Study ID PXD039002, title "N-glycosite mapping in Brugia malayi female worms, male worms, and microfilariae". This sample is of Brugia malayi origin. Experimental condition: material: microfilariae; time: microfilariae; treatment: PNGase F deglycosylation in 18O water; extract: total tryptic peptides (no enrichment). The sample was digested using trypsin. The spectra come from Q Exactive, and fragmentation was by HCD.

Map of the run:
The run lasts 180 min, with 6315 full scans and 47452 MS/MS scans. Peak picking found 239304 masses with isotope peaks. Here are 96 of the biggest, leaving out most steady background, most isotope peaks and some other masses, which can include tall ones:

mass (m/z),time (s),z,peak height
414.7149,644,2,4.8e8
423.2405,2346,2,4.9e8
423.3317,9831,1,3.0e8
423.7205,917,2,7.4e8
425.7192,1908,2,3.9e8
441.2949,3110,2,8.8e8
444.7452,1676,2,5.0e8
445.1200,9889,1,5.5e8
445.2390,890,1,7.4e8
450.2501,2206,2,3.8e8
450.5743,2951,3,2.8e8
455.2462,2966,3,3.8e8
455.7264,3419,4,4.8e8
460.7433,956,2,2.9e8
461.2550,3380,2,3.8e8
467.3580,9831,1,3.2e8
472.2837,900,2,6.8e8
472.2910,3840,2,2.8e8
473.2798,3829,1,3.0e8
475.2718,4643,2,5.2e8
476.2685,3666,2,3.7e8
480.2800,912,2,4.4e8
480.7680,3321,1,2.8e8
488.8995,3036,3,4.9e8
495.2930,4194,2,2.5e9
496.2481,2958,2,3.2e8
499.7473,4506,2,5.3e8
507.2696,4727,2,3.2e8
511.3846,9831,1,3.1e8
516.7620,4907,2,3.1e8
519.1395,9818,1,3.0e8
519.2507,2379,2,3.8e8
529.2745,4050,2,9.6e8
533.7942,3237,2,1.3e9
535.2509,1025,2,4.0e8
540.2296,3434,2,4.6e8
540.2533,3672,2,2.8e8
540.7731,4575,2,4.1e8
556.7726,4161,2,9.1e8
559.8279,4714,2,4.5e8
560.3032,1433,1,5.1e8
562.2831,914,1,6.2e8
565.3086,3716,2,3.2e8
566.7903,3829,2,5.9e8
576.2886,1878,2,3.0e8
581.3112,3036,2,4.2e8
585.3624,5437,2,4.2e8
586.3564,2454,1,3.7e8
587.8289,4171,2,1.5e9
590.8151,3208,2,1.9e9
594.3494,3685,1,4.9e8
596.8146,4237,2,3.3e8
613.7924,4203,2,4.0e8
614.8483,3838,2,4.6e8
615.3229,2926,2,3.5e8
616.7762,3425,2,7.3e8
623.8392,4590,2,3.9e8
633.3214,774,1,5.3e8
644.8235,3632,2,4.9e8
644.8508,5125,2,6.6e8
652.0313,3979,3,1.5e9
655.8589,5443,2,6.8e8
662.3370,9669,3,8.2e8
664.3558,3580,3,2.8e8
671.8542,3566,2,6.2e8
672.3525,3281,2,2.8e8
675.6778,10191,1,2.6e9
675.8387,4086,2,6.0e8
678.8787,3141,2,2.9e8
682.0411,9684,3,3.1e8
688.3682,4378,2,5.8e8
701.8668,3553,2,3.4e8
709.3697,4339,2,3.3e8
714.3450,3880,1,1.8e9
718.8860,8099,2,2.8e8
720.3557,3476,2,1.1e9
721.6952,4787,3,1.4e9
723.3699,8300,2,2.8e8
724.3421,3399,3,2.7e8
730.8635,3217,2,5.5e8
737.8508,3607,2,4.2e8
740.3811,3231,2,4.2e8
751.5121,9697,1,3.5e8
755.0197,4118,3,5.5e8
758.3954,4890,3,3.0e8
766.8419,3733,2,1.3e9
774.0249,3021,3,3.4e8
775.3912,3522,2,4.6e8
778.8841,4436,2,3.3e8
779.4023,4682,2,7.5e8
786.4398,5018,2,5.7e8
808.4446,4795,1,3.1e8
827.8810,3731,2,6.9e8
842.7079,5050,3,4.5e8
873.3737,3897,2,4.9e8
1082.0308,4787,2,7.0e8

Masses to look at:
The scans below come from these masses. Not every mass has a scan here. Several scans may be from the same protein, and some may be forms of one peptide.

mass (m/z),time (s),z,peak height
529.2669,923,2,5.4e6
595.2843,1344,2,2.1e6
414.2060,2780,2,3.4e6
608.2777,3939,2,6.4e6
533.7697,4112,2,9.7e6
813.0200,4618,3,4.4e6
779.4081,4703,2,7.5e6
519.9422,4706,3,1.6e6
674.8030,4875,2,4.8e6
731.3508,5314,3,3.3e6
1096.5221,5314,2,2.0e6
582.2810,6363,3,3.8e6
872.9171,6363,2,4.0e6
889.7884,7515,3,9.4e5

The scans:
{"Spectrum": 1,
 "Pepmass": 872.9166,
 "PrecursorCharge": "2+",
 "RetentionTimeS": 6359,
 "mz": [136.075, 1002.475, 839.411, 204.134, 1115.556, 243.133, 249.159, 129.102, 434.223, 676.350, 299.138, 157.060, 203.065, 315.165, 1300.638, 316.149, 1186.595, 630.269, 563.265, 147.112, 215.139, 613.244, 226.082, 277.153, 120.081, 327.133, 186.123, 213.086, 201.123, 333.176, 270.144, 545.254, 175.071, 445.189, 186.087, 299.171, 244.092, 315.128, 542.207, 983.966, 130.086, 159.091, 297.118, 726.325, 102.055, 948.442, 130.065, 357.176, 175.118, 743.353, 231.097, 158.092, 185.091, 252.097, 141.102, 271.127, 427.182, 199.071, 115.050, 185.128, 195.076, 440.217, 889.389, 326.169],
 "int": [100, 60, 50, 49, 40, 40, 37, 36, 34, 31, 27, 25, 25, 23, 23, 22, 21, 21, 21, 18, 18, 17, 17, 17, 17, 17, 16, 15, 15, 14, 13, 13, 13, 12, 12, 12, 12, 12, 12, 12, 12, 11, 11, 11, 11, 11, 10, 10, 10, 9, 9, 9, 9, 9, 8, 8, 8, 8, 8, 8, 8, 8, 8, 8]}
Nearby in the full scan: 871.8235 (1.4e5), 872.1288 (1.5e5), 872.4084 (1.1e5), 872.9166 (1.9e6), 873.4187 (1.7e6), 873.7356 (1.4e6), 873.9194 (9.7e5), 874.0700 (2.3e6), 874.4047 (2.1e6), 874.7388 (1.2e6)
Best match: SDLENALYYLETEGK
Probability: 99%
Other possibilities: none in contention
Source protein: BMA-LAM-2, isoform d (bma-lam-2, A0A0J9XNX7)
Marked peaks: 147.11 is y1, 204.13 is y2, 333.18 is y3, 434.22 is y4, 563.27 is y5, 676.35 is y6, 839.41 is y7, 1002.48 is y8, 1115.56 is y9, 1186.60 is y10, 1300.64 is y11, 203.07 is b2, 316.15 is b3, 445.19 is b4, 630.27 is b6, 743.35 is b7, 129.10 is y1-H2O, 130.09 is y1-NH3, 186.12 is y2-H2O, 315.17 is y3-H2O, 545.25 is y5-H2O, 427.18 is b4-H2O, 542.21 is b5-NH3, 613.24 is b6-NH3, 726.33 is b7-NH3, 889.39 is b8-NH3, 175.07 is a2, 158.09 is NA-CO internal, 185.13 is AL internal, 186.09 is NA internal, 213.09 is ET-H2O internal, 215.14 is LE-CO internal, 226.08 is EN-H2O internal, 231.10 is ET internal, 243.13 is LE internal, 244.09 is EN internal, 249.16 is LY-CO internal, 277.15 is LY internal, 297.12 is ENA-H2O internal, 299.14 is YY-CO internal, 299.17 is NAL internal, 315.13 is ENA internal, 327.13 is YY internal, 357.18 is LEN internal, 440.22 is LYY internal, 102.06 is immonium E, 136.08 is immonium Y

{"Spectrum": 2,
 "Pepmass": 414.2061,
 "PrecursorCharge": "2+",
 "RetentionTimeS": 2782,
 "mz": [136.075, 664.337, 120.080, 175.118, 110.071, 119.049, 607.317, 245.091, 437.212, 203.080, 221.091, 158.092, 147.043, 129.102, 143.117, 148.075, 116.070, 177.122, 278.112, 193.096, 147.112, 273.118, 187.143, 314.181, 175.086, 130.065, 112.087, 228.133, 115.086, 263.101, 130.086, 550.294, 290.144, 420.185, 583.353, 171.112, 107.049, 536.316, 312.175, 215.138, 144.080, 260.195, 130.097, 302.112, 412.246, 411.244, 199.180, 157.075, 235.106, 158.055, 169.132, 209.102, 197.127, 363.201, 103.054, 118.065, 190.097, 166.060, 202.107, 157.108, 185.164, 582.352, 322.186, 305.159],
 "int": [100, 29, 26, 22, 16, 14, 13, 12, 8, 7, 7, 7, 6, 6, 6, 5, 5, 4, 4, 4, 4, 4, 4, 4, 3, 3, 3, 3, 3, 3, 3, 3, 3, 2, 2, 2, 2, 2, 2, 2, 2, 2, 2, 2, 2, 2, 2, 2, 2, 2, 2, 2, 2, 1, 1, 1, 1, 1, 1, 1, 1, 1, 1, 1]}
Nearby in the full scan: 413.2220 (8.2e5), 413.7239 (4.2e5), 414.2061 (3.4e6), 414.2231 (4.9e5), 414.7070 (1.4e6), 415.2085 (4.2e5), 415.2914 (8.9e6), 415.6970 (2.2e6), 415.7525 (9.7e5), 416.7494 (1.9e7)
Best match: YGGLFDR
Probability: 99%
Other possibilities: none in contention
Source protein: BMA-LAM-2, isoform d (bma-lam-2, A0A0J9XNX7)
Marked peaks: 175.12 is y1, 290.14 is y2, 437.21 is y3, 550.29 is y4, 607.32 is y5, 664.34 is y6, 221.09 is b2, 278.11 is b3, 157.11 is y1-H2O, 158.09 is y1-NH3, 273.12 is y2-NH3, 420.19 is y3-NH3, 203.08 is b2-H2O, 193.10 is a2, 143.12 is GL-CO internal, 171.11 is GL internal, 228.13 is GGL internal, 235.11 is FD-CO internal, 263.10 is FD internal, 112.09 is immonium R-NH3, 120.08 is immonium F, 136.08 is immonium Y

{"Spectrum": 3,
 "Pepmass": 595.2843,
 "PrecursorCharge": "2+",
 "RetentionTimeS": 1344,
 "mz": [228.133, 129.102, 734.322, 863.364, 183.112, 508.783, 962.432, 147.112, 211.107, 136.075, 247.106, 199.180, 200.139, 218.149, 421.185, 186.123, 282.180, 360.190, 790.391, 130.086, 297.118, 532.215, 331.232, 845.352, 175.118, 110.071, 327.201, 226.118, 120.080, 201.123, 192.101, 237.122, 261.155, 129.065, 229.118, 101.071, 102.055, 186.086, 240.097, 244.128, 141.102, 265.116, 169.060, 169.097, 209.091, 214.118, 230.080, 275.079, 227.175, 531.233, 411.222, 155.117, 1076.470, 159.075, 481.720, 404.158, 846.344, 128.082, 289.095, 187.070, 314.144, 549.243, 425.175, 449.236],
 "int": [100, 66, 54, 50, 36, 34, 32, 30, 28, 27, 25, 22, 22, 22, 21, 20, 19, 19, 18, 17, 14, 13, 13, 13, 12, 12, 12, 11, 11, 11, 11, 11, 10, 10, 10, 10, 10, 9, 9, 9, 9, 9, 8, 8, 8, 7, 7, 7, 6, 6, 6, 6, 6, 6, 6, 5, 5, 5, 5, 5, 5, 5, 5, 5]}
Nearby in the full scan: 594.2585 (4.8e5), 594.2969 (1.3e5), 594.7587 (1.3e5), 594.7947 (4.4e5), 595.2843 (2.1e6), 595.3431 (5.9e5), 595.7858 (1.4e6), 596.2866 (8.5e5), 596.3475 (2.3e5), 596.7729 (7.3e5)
Best match: LNVEGQQC(+57.02)NK
Probability: 99%
Other possibilities: none in contention
Source protein: BMA-LAM-2, isoform d (bma-lam-2, A0A0J9XNX7)
Marked peaks: 147.11 is y1, 261.16 is y2, 421.19 is y3, 549.24 is y4, 734.32 is y6, 863.36 is y7, 962.43 is y8, 481.72 is y8^2+, 1076.47 is y9, 228.13 is b2, 327.20 is b3, 129.10 is y1-H2O, 130.09 is y1-NH3, 244.13 is y2-NH3, 404.16 is y3-NH3, 531.23 is y4-H2O, 532.22 is y4-NH3, 845.35 is y7-H2O, 846.34 is y7-NH3, 211.11 is b2-NH3, 200.14 is a2, 159.08 is EG-CO internal, 169.06 is EG-H2O internal, 186.09 is GQ internal, 186.12 is NV-CO internal, 187.07 is EG internal, 201.12 is VE-CO internal, 214.12 is NV internal, 229.12 is VE internal, 275.08 is C(+57.02)N internal, 289.10 is QC(+57.02) internal, 314.14 is GQQ internal, 101.07 is immonium Q, 102.06 is immonium E

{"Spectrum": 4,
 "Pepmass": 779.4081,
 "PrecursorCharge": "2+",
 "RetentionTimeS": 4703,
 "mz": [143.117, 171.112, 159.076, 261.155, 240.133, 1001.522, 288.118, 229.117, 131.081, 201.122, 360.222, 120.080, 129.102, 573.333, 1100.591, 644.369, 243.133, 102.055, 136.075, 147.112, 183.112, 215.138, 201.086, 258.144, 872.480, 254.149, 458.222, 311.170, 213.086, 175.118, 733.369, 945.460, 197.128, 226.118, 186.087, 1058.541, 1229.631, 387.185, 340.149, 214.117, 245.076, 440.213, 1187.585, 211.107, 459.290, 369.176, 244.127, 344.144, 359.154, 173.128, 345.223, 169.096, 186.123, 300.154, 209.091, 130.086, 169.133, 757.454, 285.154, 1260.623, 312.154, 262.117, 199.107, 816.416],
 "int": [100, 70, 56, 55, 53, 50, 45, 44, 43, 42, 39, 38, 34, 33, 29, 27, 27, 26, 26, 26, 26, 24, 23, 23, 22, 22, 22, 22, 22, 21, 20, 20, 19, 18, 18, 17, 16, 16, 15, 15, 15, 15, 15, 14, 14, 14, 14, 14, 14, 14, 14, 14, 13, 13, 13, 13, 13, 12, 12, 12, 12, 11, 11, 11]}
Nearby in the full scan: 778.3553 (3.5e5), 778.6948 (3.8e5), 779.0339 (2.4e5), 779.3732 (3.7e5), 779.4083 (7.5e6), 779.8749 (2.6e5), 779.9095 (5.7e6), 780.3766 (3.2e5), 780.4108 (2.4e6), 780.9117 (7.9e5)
Best match: AVSAEVEDLANVVNK
Probability: 99%
Other possibilities: none in contention
Source protein: BMA-LAM-2, isoform d (bma-lam-2, A0A0J9XNX7)
Marked peaks: 147.11 is y1, 261.16 is y2, 360.22 is y3, 459.29 is y4, 573.33 is y5, 644.37 is y6, 757.45 is y7, 872.48 is y8, 1001.52 is y9, 1100.59 is y10, 1229.63 is y11, 171.11 is b2, 258.14 is b3, 458.22 is b5, 129.10 is y1-H2O, 130.09 is y1-NH3, 244.13 is y2-NH3, 240.13 is b3-H2O, 311.17 is b4-H2O, 440.21 is b5-H2O, 143.12 is a2, 131.08 is SA-CO internal, 159.08 is SA internal, 186.09 is AN internal, 186.12 is NV-CO internal, 201.09 is AE internal, 201.12 is EV-CO internal, 211.11 is EV-H2O internal, 214.12 is NV internal, 229.12 is EV internal, 245.08 is ED internal, 285.15 is ANV internal, 288.12 is SAE internal, 300.15 is AEV internal, 344.14 is VED internal, 387.19 is VSAE internal, 102.06 is immonium E

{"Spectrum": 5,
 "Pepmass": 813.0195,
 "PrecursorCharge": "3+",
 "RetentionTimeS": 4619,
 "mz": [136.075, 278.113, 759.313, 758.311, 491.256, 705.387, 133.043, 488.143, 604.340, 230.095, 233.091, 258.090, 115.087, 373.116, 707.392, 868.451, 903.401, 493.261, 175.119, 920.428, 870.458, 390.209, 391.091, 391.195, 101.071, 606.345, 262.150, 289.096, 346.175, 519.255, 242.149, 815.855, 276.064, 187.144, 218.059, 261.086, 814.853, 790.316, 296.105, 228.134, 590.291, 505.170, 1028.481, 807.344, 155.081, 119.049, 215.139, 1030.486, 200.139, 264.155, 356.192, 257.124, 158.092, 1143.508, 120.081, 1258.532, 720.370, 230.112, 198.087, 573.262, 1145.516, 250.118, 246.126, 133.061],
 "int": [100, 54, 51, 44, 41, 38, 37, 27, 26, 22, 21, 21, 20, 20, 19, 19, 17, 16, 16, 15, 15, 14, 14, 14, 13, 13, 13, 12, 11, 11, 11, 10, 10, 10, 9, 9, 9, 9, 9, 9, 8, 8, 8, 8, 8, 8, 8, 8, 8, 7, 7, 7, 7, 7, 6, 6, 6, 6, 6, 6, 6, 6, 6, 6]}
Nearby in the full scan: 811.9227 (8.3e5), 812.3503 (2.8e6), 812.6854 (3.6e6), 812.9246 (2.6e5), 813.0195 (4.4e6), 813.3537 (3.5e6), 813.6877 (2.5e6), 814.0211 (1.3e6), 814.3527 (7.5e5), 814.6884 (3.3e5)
Best match: YNLQAGC(+57.02)LPC(+57.02)DDC(+57.02)YTLTQSR isolated at M+2
Probability: 99%
Other possibilities: none in contention
Source protein: BMA-LAM-2, isoform d (bma-lam-2, A0A0J9XNX7)
Marked peaks: 175.12 is y1, 262.15 is y2, 390.21 is y3, 491.26 is y4, 604.34 is y5, 705.39 is y6, 868.45 is y7, 1028.48 is y8, 1143.51 is y9, 1258.53 is y10, 758.31 is y12^2+, 814.85 is y13^2+, 278.11 is b2, 391.20 is b3, 519.26 is b4, 590.29 is b5, 807.34 is b7, 920.43 is b8, 158.09 is y1-NH3, 261.09 is b2-NH3, 573.26 is b5-NH3, 790.32 is b7-NH3, 903.40 is b8-NH3, 250.12 is a2, 187.14 is TL-CO internal, 200.14 is NL-CO internal, 215.14 is TL internal, 218.06 is GC(+57.02) internal, 228.13 is NL internal, 230.10 is PC(+57.02)-CO internal, 230.11 is TQ internal, 242.15 is LQ internal, 257.12 is QAG internal, 258.09 is PC(+57.02) internal, 276.06 is C(+57.02)D internal, 289.10 is AGC(+57.02) internal, 356.19 is NLQ internal, 373.12 is PC(+57.02)D internal, 391.09 is C(+57.02)DD internal, 488.14 is PC(+57.02)DD internal, 101.07 is immonium Q, 133.04 is immonium C(cam), 136.08 is immonium Y

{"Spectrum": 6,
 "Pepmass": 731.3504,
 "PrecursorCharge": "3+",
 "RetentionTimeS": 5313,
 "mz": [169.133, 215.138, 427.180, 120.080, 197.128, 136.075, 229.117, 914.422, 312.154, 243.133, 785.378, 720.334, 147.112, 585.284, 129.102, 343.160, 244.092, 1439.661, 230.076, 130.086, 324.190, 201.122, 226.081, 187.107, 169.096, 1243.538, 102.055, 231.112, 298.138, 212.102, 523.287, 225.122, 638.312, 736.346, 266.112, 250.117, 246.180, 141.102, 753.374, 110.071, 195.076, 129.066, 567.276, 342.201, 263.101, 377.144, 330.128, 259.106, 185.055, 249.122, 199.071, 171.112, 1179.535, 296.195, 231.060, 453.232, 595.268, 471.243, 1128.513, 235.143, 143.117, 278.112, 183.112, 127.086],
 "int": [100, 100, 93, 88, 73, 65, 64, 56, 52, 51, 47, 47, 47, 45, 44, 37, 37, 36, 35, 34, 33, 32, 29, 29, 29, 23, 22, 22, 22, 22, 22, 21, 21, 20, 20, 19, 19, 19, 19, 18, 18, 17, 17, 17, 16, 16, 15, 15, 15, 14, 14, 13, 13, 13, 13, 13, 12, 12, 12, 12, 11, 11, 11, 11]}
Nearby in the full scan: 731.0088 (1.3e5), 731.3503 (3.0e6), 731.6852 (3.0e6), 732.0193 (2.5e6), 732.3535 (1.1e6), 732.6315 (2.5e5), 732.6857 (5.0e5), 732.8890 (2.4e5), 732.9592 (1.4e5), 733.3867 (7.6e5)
Best match: EIVENPAPVDDVEFDNYVK
Probability: 99%
Other possibilities: none in contention
Source protein: BMA-LAM-2, isoform d (bma-lam-2, A0A0J9XNX7)
Marked peaks: 147.11 is y1, 246.18 is y2, 523.29 is y4, 638.31 is y5, 785.38 is y6, 914.42 is y7, 1128.51 is y9, 1243.54 is y10, 1439.66 is y12, 720.33 is y12^2+, 243.13 is b2, 342.20 is b3, 471.24 is b4, 585.28 is b5, 753.37 is b7, 129.10 is y1-H2O, 130.09 is y1-NH3, 225.12 is b2-H2O, 324.19 is b3-H2O, 453.23 is b4-H2O, 567.28 is b5-H2O, 736.35 is b7-NH3, 102.06 is a1, 215.14 is a2, 141.10 is PA-CO internal, 169.10 is PA internal, 169.13 is PV-CO internal, 197.13 is PV internal, 201.12 is VE-CO internal, 212.10 is NP internal, 226.08 is EN-H2O internal, 229.12 is VE internal, 230.08 is DN internal, 231.06 is DD internal, 244.09 is EN internal, 250.12 is NY-CO internal, 263.10 is FD internal, 278.11 is NY internal, 312.15 is PVD internal, 330.13 is VDD internal, 343.16 is VEN internal, 377.14 is FDN internal, 427.18 is PVDD internal, 595.27 is PAPVDD internal, 120.08 is immonium F, 136.08 is immonium Y

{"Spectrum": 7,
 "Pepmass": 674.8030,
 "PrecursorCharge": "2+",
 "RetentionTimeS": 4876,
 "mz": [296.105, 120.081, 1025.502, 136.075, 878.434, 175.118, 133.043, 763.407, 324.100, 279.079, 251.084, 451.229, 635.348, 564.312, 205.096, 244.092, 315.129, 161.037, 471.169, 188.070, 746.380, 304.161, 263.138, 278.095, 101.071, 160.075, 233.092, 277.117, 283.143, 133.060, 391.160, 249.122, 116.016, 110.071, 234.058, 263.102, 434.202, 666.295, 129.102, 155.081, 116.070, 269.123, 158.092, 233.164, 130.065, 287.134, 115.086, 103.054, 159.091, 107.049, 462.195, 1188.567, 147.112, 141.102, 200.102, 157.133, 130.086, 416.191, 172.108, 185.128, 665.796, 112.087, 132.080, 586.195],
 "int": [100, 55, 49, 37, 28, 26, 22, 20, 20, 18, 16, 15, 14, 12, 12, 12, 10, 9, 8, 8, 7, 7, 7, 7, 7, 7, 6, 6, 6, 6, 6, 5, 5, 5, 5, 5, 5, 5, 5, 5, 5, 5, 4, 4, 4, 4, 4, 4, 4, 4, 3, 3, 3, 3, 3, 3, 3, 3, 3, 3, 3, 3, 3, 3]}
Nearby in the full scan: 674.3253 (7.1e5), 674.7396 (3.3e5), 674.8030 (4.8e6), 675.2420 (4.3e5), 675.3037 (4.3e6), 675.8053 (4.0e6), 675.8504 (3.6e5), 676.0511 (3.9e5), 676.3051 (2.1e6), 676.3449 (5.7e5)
Best match: C(+57.02)YFDQALFER
Probability: 99%
Other possibilities: none in contention
Source protein: BMA-LAM-2, isoform d (bma-lam-2, A0A0J9XNX7)
Marked peaks: 175.12 is y1, 304.16 is y2, 451.23 is y3, 564.31 is y4, 635.35 is y5, 763.41 is y6, 878.43 is y7, 1025.50 is y8, 1188.57 is y9, 324.10 is b2, 471.17 is b3, 586.20 is b4, 158.09 is y1-NH3, 287.13 is y2-NH3, 434.20 is y3-NH3, 746.38 is y6-NH3, 133.04 is a1, 296.11 is a2, 665.80 is prec-H2O^2+, 157.13 is AL-CO internal, 172.11 is QA-CO internal, 185.13 is AL internal, 200.10 is QA internal, 244.09 is DQ internal, 249.12 is FE-CO internal, 263.10 is FD internal, 277.12 is FE internal, 315.13 is DQA internal, 391.16 is FDQ internal, 462.20 is FDQA internal, 101.07 is immonium Q, 112.09 is immonium R-NH3, 120.08 is immonium F, 136.08 is immonium Y

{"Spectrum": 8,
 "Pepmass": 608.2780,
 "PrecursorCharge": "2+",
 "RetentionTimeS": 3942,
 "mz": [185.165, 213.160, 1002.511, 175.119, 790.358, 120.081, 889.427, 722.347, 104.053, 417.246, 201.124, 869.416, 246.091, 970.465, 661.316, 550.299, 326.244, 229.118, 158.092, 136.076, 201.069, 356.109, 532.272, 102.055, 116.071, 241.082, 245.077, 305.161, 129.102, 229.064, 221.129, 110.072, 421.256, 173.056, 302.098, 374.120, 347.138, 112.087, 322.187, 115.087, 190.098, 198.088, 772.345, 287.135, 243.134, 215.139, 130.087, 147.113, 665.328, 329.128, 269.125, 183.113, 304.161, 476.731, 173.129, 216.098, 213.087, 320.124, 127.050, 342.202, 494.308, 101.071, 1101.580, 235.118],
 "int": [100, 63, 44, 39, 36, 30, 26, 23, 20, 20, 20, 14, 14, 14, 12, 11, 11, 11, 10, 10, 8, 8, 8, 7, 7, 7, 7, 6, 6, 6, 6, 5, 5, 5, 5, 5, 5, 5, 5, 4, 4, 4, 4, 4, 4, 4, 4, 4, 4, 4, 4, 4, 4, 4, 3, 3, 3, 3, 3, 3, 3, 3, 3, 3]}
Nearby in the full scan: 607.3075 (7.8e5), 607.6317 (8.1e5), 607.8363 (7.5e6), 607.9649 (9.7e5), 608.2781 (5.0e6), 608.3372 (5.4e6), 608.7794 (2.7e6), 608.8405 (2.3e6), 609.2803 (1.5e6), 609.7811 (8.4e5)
Best match: MNTFGDEVFR
Probability: 99%
Other possibilities: none in contention
Source protein: BMA-LAM-2, isoform d (bma-lam-2, A0A0J9XNX7)
Marked peaks: 175.12 is y1, 322.19 is y2, 421.26 is y3, 550.30 is y4, 665.33 is y5, 722.35 is y6, 869.42 is y7, 970.47 is y8, 246.09 is b2, 347.14 is b3, 158.09 is y1-NH3, 305.16 is y2-NH3, 476.73 is y8-H2O^2+, 229.06 is b2-NH3, 329.13 is b3-H2O, 302.10 is GDE internal, 320.12 is FGD internal, 102.06 is immonium E, 104.05 is immonium M, 112.09 is immonium R-NH3, 120.08 is immonium F
Looks chimeric with: IVLVEEDLER, 2+, precursor 607.84. Ions: 213.16 is b2, 304.16 is y2, 326.24 is b3, 417.25 is y3, 532.27 is y4, 661.32 is y5, 790.36 is y6, 889.43 is y7, 1002.51 is y8, 1101.58 is y9

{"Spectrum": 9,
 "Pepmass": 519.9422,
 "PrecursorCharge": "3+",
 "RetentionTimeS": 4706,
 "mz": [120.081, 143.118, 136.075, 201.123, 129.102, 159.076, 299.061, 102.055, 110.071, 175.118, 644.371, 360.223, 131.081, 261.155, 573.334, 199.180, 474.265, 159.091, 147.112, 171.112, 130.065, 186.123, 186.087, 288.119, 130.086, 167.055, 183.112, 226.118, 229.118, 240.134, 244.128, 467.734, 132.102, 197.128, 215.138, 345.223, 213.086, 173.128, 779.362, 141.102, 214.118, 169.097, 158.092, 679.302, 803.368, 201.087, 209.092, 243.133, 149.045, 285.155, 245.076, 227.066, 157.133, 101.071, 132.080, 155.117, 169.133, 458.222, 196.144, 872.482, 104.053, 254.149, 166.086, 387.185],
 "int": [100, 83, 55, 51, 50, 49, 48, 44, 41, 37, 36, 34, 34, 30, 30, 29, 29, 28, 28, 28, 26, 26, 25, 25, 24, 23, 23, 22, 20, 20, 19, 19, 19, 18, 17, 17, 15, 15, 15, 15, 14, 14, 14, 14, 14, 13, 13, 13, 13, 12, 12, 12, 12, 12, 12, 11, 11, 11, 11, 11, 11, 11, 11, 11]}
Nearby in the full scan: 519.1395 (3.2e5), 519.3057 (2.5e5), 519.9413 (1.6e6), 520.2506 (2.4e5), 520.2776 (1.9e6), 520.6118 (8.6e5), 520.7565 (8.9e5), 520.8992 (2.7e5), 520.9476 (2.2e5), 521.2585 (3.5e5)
Same neutral mass as scan 4, at another charge and at about the same time. The peaks in common include that scan's b2, b5, y1, y2, y3, y5, y6 and y8.
Best match: AVSAEVEDLANVVNK
Probability: 99%
Other possibilities: none in contention
Source protein: BMA-LAM-2, isoform d (bma-lam-2, A0A0J9XNX7)
Marked peaks: 147.11 is y1, 261.16 is y2, 131.08 is y2^2+, 360.22 is y3, 573.33 is y5, 644.37 is y6, 872.48 is y8, 171.11 is b2, 458.22 is b5, 129.10 is y1-H2O, 130.09 is y1-NH3, 244.13 is y2-NH3, 240.13 is b3-H2O, 143.12 is a2, 285.16 is ANV internal, 288.12 is SAE internal, 387.19 is VSAE internal, 102.06 is immonium E

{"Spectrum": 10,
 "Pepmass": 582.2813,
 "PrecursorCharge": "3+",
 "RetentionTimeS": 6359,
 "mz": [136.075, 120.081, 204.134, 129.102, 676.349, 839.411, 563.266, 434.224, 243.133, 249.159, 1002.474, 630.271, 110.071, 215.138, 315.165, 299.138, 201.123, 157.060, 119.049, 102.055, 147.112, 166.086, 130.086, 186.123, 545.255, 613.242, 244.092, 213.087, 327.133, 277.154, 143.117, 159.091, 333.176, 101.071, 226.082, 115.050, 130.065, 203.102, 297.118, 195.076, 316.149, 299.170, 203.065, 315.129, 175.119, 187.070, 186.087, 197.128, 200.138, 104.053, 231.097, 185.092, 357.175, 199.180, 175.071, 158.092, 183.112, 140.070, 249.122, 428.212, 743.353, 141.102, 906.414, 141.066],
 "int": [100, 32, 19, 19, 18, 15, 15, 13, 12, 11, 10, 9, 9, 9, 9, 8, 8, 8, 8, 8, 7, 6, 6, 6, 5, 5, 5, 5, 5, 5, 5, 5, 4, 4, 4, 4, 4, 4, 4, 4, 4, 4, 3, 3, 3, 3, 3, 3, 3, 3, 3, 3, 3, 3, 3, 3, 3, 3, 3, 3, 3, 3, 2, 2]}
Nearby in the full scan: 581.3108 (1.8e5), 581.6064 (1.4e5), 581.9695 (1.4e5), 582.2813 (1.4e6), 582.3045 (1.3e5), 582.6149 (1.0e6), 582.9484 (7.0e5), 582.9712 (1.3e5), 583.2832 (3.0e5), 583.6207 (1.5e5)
The same neutral mass as scan 1, at another charge and at about the same time. The peaks in common include that scan's y1, y2, y3, y4, y5, y6, y7 and y8.
Best match: SDLENALYYLETEGK
Probability: 99%
Other possibilities: none in contention
Source protein: BMA-LAM-2, isoform d (bma-lam-2, A0A0J9XNX7)
Marked peaks: 147.11 is y1, 204.13 is y2, 333.18 is y3, 434.22 is y4, 563.27 is y5, 676.35 is y6, 839.41 is y7, 1002.47 is y8, 203.07 is b2, 316.15 is b3, 630.27 is b6, 743.35 is b7, 906.41 is b8, 129.10 is y1-H2O, 130.09 is y1-NH3, 186.12 is y2-H2O, 315.17 is y3-H2O, 545.26 is y5-H2O, 613.24 is b6-NH3, 175.07 is a2, 158.09 is NA-CO internal, 186.09 is NA internal, 187.07 is EG internal, 203.10 is ET-CO internal, 213.09 is ET-H2O internal, 215.14 is LE-CO internal, 226.08 is EN-H2O internal, 231.10 is ET internal, 243.13 is LE internal, 244.09 is EN internal, 249.16 is LY-CO internal, 277.15 is LY internal, 297.12 is ENA-H2O internal, 299.14 is YY-CO internal, 299.17 is NAL internal, 315.13 is ENA internal, 327.13 is YY internal, 357.18 is LEN internal, 428.21 is LENA internal, 102.06 is immonium E, 136.08 is immonium Y

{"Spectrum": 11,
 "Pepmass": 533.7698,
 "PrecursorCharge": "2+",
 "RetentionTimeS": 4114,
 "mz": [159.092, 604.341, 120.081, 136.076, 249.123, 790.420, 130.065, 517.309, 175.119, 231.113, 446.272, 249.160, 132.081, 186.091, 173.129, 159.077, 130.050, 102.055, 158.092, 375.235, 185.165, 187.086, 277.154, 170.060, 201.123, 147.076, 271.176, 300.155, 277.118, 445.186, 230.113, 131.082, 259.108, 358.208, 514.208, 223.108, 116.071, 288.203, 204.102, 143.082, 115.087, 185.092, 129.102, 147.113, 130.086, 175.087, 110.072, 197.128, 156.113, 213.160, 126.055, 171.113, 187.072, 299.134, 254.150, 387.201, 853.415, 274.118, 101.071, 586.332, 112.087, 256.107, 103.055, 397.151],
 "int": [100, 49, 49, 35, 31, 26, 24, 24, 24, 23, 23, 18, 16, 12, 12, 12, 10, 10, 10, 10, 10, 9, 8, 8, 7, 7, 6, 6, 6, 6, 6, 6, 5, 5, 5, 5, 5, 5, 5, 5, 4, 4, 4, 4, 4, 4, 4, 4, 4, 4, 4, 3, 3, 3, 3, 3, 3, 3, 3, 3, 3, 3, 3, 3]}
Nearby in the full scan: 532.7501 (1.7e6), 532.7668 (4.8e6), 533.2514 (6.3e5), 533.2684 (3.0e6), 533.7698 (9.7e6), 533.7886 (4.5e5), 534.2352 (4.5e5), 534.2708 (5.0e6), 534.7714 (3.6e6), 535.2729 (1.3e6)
Best match: EFWSAASLR
Probability: 99%
Other possibilities: none in contention
Source protein: BMA-LAM-2, isoform d (bma-lam-2, A0A0J9XNX7)
Marked peaks: 175.12 is y1, 288.20 is y2, 375.24 is y3, 446.27 is y4, 517.31 is y5, 604.34 is y6, 790.42 is y7, 277.12 is b2, 158.09 is y1-NH3, 271.18 is y2-NH3, 358.21 is y3-NH3, 586.33 is y6-H2O, 387.20 is y7-NH3^2+, 259.11 is b2-H2O, 445.19 is b3-H2O, 102.06 is a1, 249.12 is a2, 115.09 is AA-CO internal, 131.08 is SA-CO internal, 143.08 is AA internal, 159.08 is SA internal, 173.13 is SL-CO internal, 201.12 is SL internal, 230.11 is SAA internal, 256.11 is WS-H2O internal, 274.12 is WS internal, 112.09 is immonium R-NH3, 120.08 is immonium F, 159.09 is immonium W

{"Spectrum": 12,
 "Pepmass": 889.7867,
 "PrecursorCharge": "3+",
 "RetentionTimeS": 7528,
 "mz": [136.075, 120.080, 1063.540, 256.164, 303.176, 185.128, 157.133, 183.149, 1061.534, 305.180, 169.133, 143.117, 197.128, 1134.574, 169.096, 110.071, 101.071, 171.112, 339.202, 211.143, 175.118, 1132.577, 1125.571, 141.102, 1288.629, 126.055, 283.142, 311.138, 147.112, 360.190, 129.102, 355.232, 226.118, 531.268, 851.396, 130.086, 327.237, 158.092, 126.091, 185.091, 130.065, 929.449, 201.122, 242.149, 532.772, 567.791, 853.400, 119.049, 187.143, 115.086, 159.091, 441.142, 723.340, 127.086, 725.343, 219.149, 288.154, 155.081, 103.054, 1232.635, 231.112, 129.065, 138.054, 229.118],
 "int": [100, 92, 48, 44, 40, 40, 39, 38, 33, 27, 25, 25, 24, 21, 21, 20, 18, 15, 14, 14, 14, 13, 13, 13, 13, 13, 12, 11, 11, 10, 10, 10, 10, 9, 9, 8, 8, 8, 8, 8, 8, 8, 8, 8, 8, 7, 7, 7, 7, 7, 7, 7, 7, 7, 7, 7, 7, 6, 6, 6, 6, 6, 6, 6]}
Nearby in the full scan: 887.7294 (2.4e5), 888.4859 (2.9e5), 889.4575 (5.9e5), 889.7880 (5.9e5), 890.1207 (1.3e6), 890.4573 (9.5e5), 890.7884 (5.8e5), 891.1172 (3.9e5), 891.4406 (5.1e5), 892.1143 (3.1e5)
Best match: AIAVSDIDGSPVYFVAPIQFTGDQR isolated at M+1
Probability: 99%
Other possibilities: none in contention
Source protein: BMA-LAM-2, isoform d (bma-lam-2, A0A0J9XNX7)
Marked peaks: 175.12 is y1, 303.18 is y2, 723.34 is y6, 851.40 is y7, 1061.53 is y9, 531.27 is y9^2+, 1132.58 is y10, 185.13 is b2, 256.16 is b3, 355.23 is b4, 929.45 is b10, 1125.57 is b12, 1288.63 is b13, 158.09 is y1-NH3, 157.13 is a2, 327.24 is a4, 141.10 is AP-CO internal, 143.12 is AV-CO internal, 169.10 is AP internal, 169.13 is PV-CO internal, 171.11 is AV internal, 183.15 is PI-CO internal, 185.09 is SP internal, 197.13 is PV internal, 201.12 is DI-CO internal, 211.14 is PI internal, 229.12 is DI internal, 242.15 is IQ internal, 283.14 is YF-CO internal, 311.14 is YF internal, 339.20 is PIQ internal, 360.19 is PVY internal, 101.07 is immonium Q, 120.08 is immonium F, 136.08 is immonium Y

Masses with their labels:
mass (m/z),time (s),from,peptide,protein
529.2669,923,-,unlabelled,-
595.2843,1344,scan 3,LNVEGQQC(+57.02)NK,bma-lam-2
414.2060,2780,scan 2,YGGLFDR,bma-lam-2
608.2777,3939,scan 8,MNTFGDEVFR,bma-lam-2
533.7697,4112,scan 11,EFWSAASLR,bma-lam-2
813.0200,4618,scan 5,YNLQAGC(+57.02)LPC(+57.02)DDC(+57.02)YTLTQSR isolated at M+2,bma-lam-2
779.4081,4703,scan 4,AVSAEVEDLANVVNK,bma-lam-2
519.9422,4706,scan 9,AVSAEVEDLANVVNK,bma-lam-2
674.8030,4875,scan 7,C(+57.02)YFDQALFER,bma-lam-2
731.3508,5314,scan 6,EIVENPAPVDDVEFDNYVK,bma-lam-2
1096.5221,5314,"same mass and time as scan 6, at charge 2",EIVENPAPVDDVEFDNYVK,bma-lam-2
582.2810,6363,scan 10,SDLENALYYLETEGK,bma-lam-2
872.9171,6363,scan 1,SDLENALYYLETEGK,bma-lam-2
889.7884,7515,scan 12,AIAVSDIDGSPVYFVAPIQFTGDQR isolated at M+1,bma-lam-2

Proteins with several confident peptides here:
- Scans 1, 2, 3, 4, 5, 6, 7, 8, 9, 10, 11 and 12: 10 peptides of BMA-LAM-2, isoform d (bma-lam-2, A0A0J9XNX7). These scans cover residues 269-278, 367-376, 486-495, 543-551, 564-588, 737-743, 1043-1062, 1079-1112 and 1172-1186 of its 1644 residues.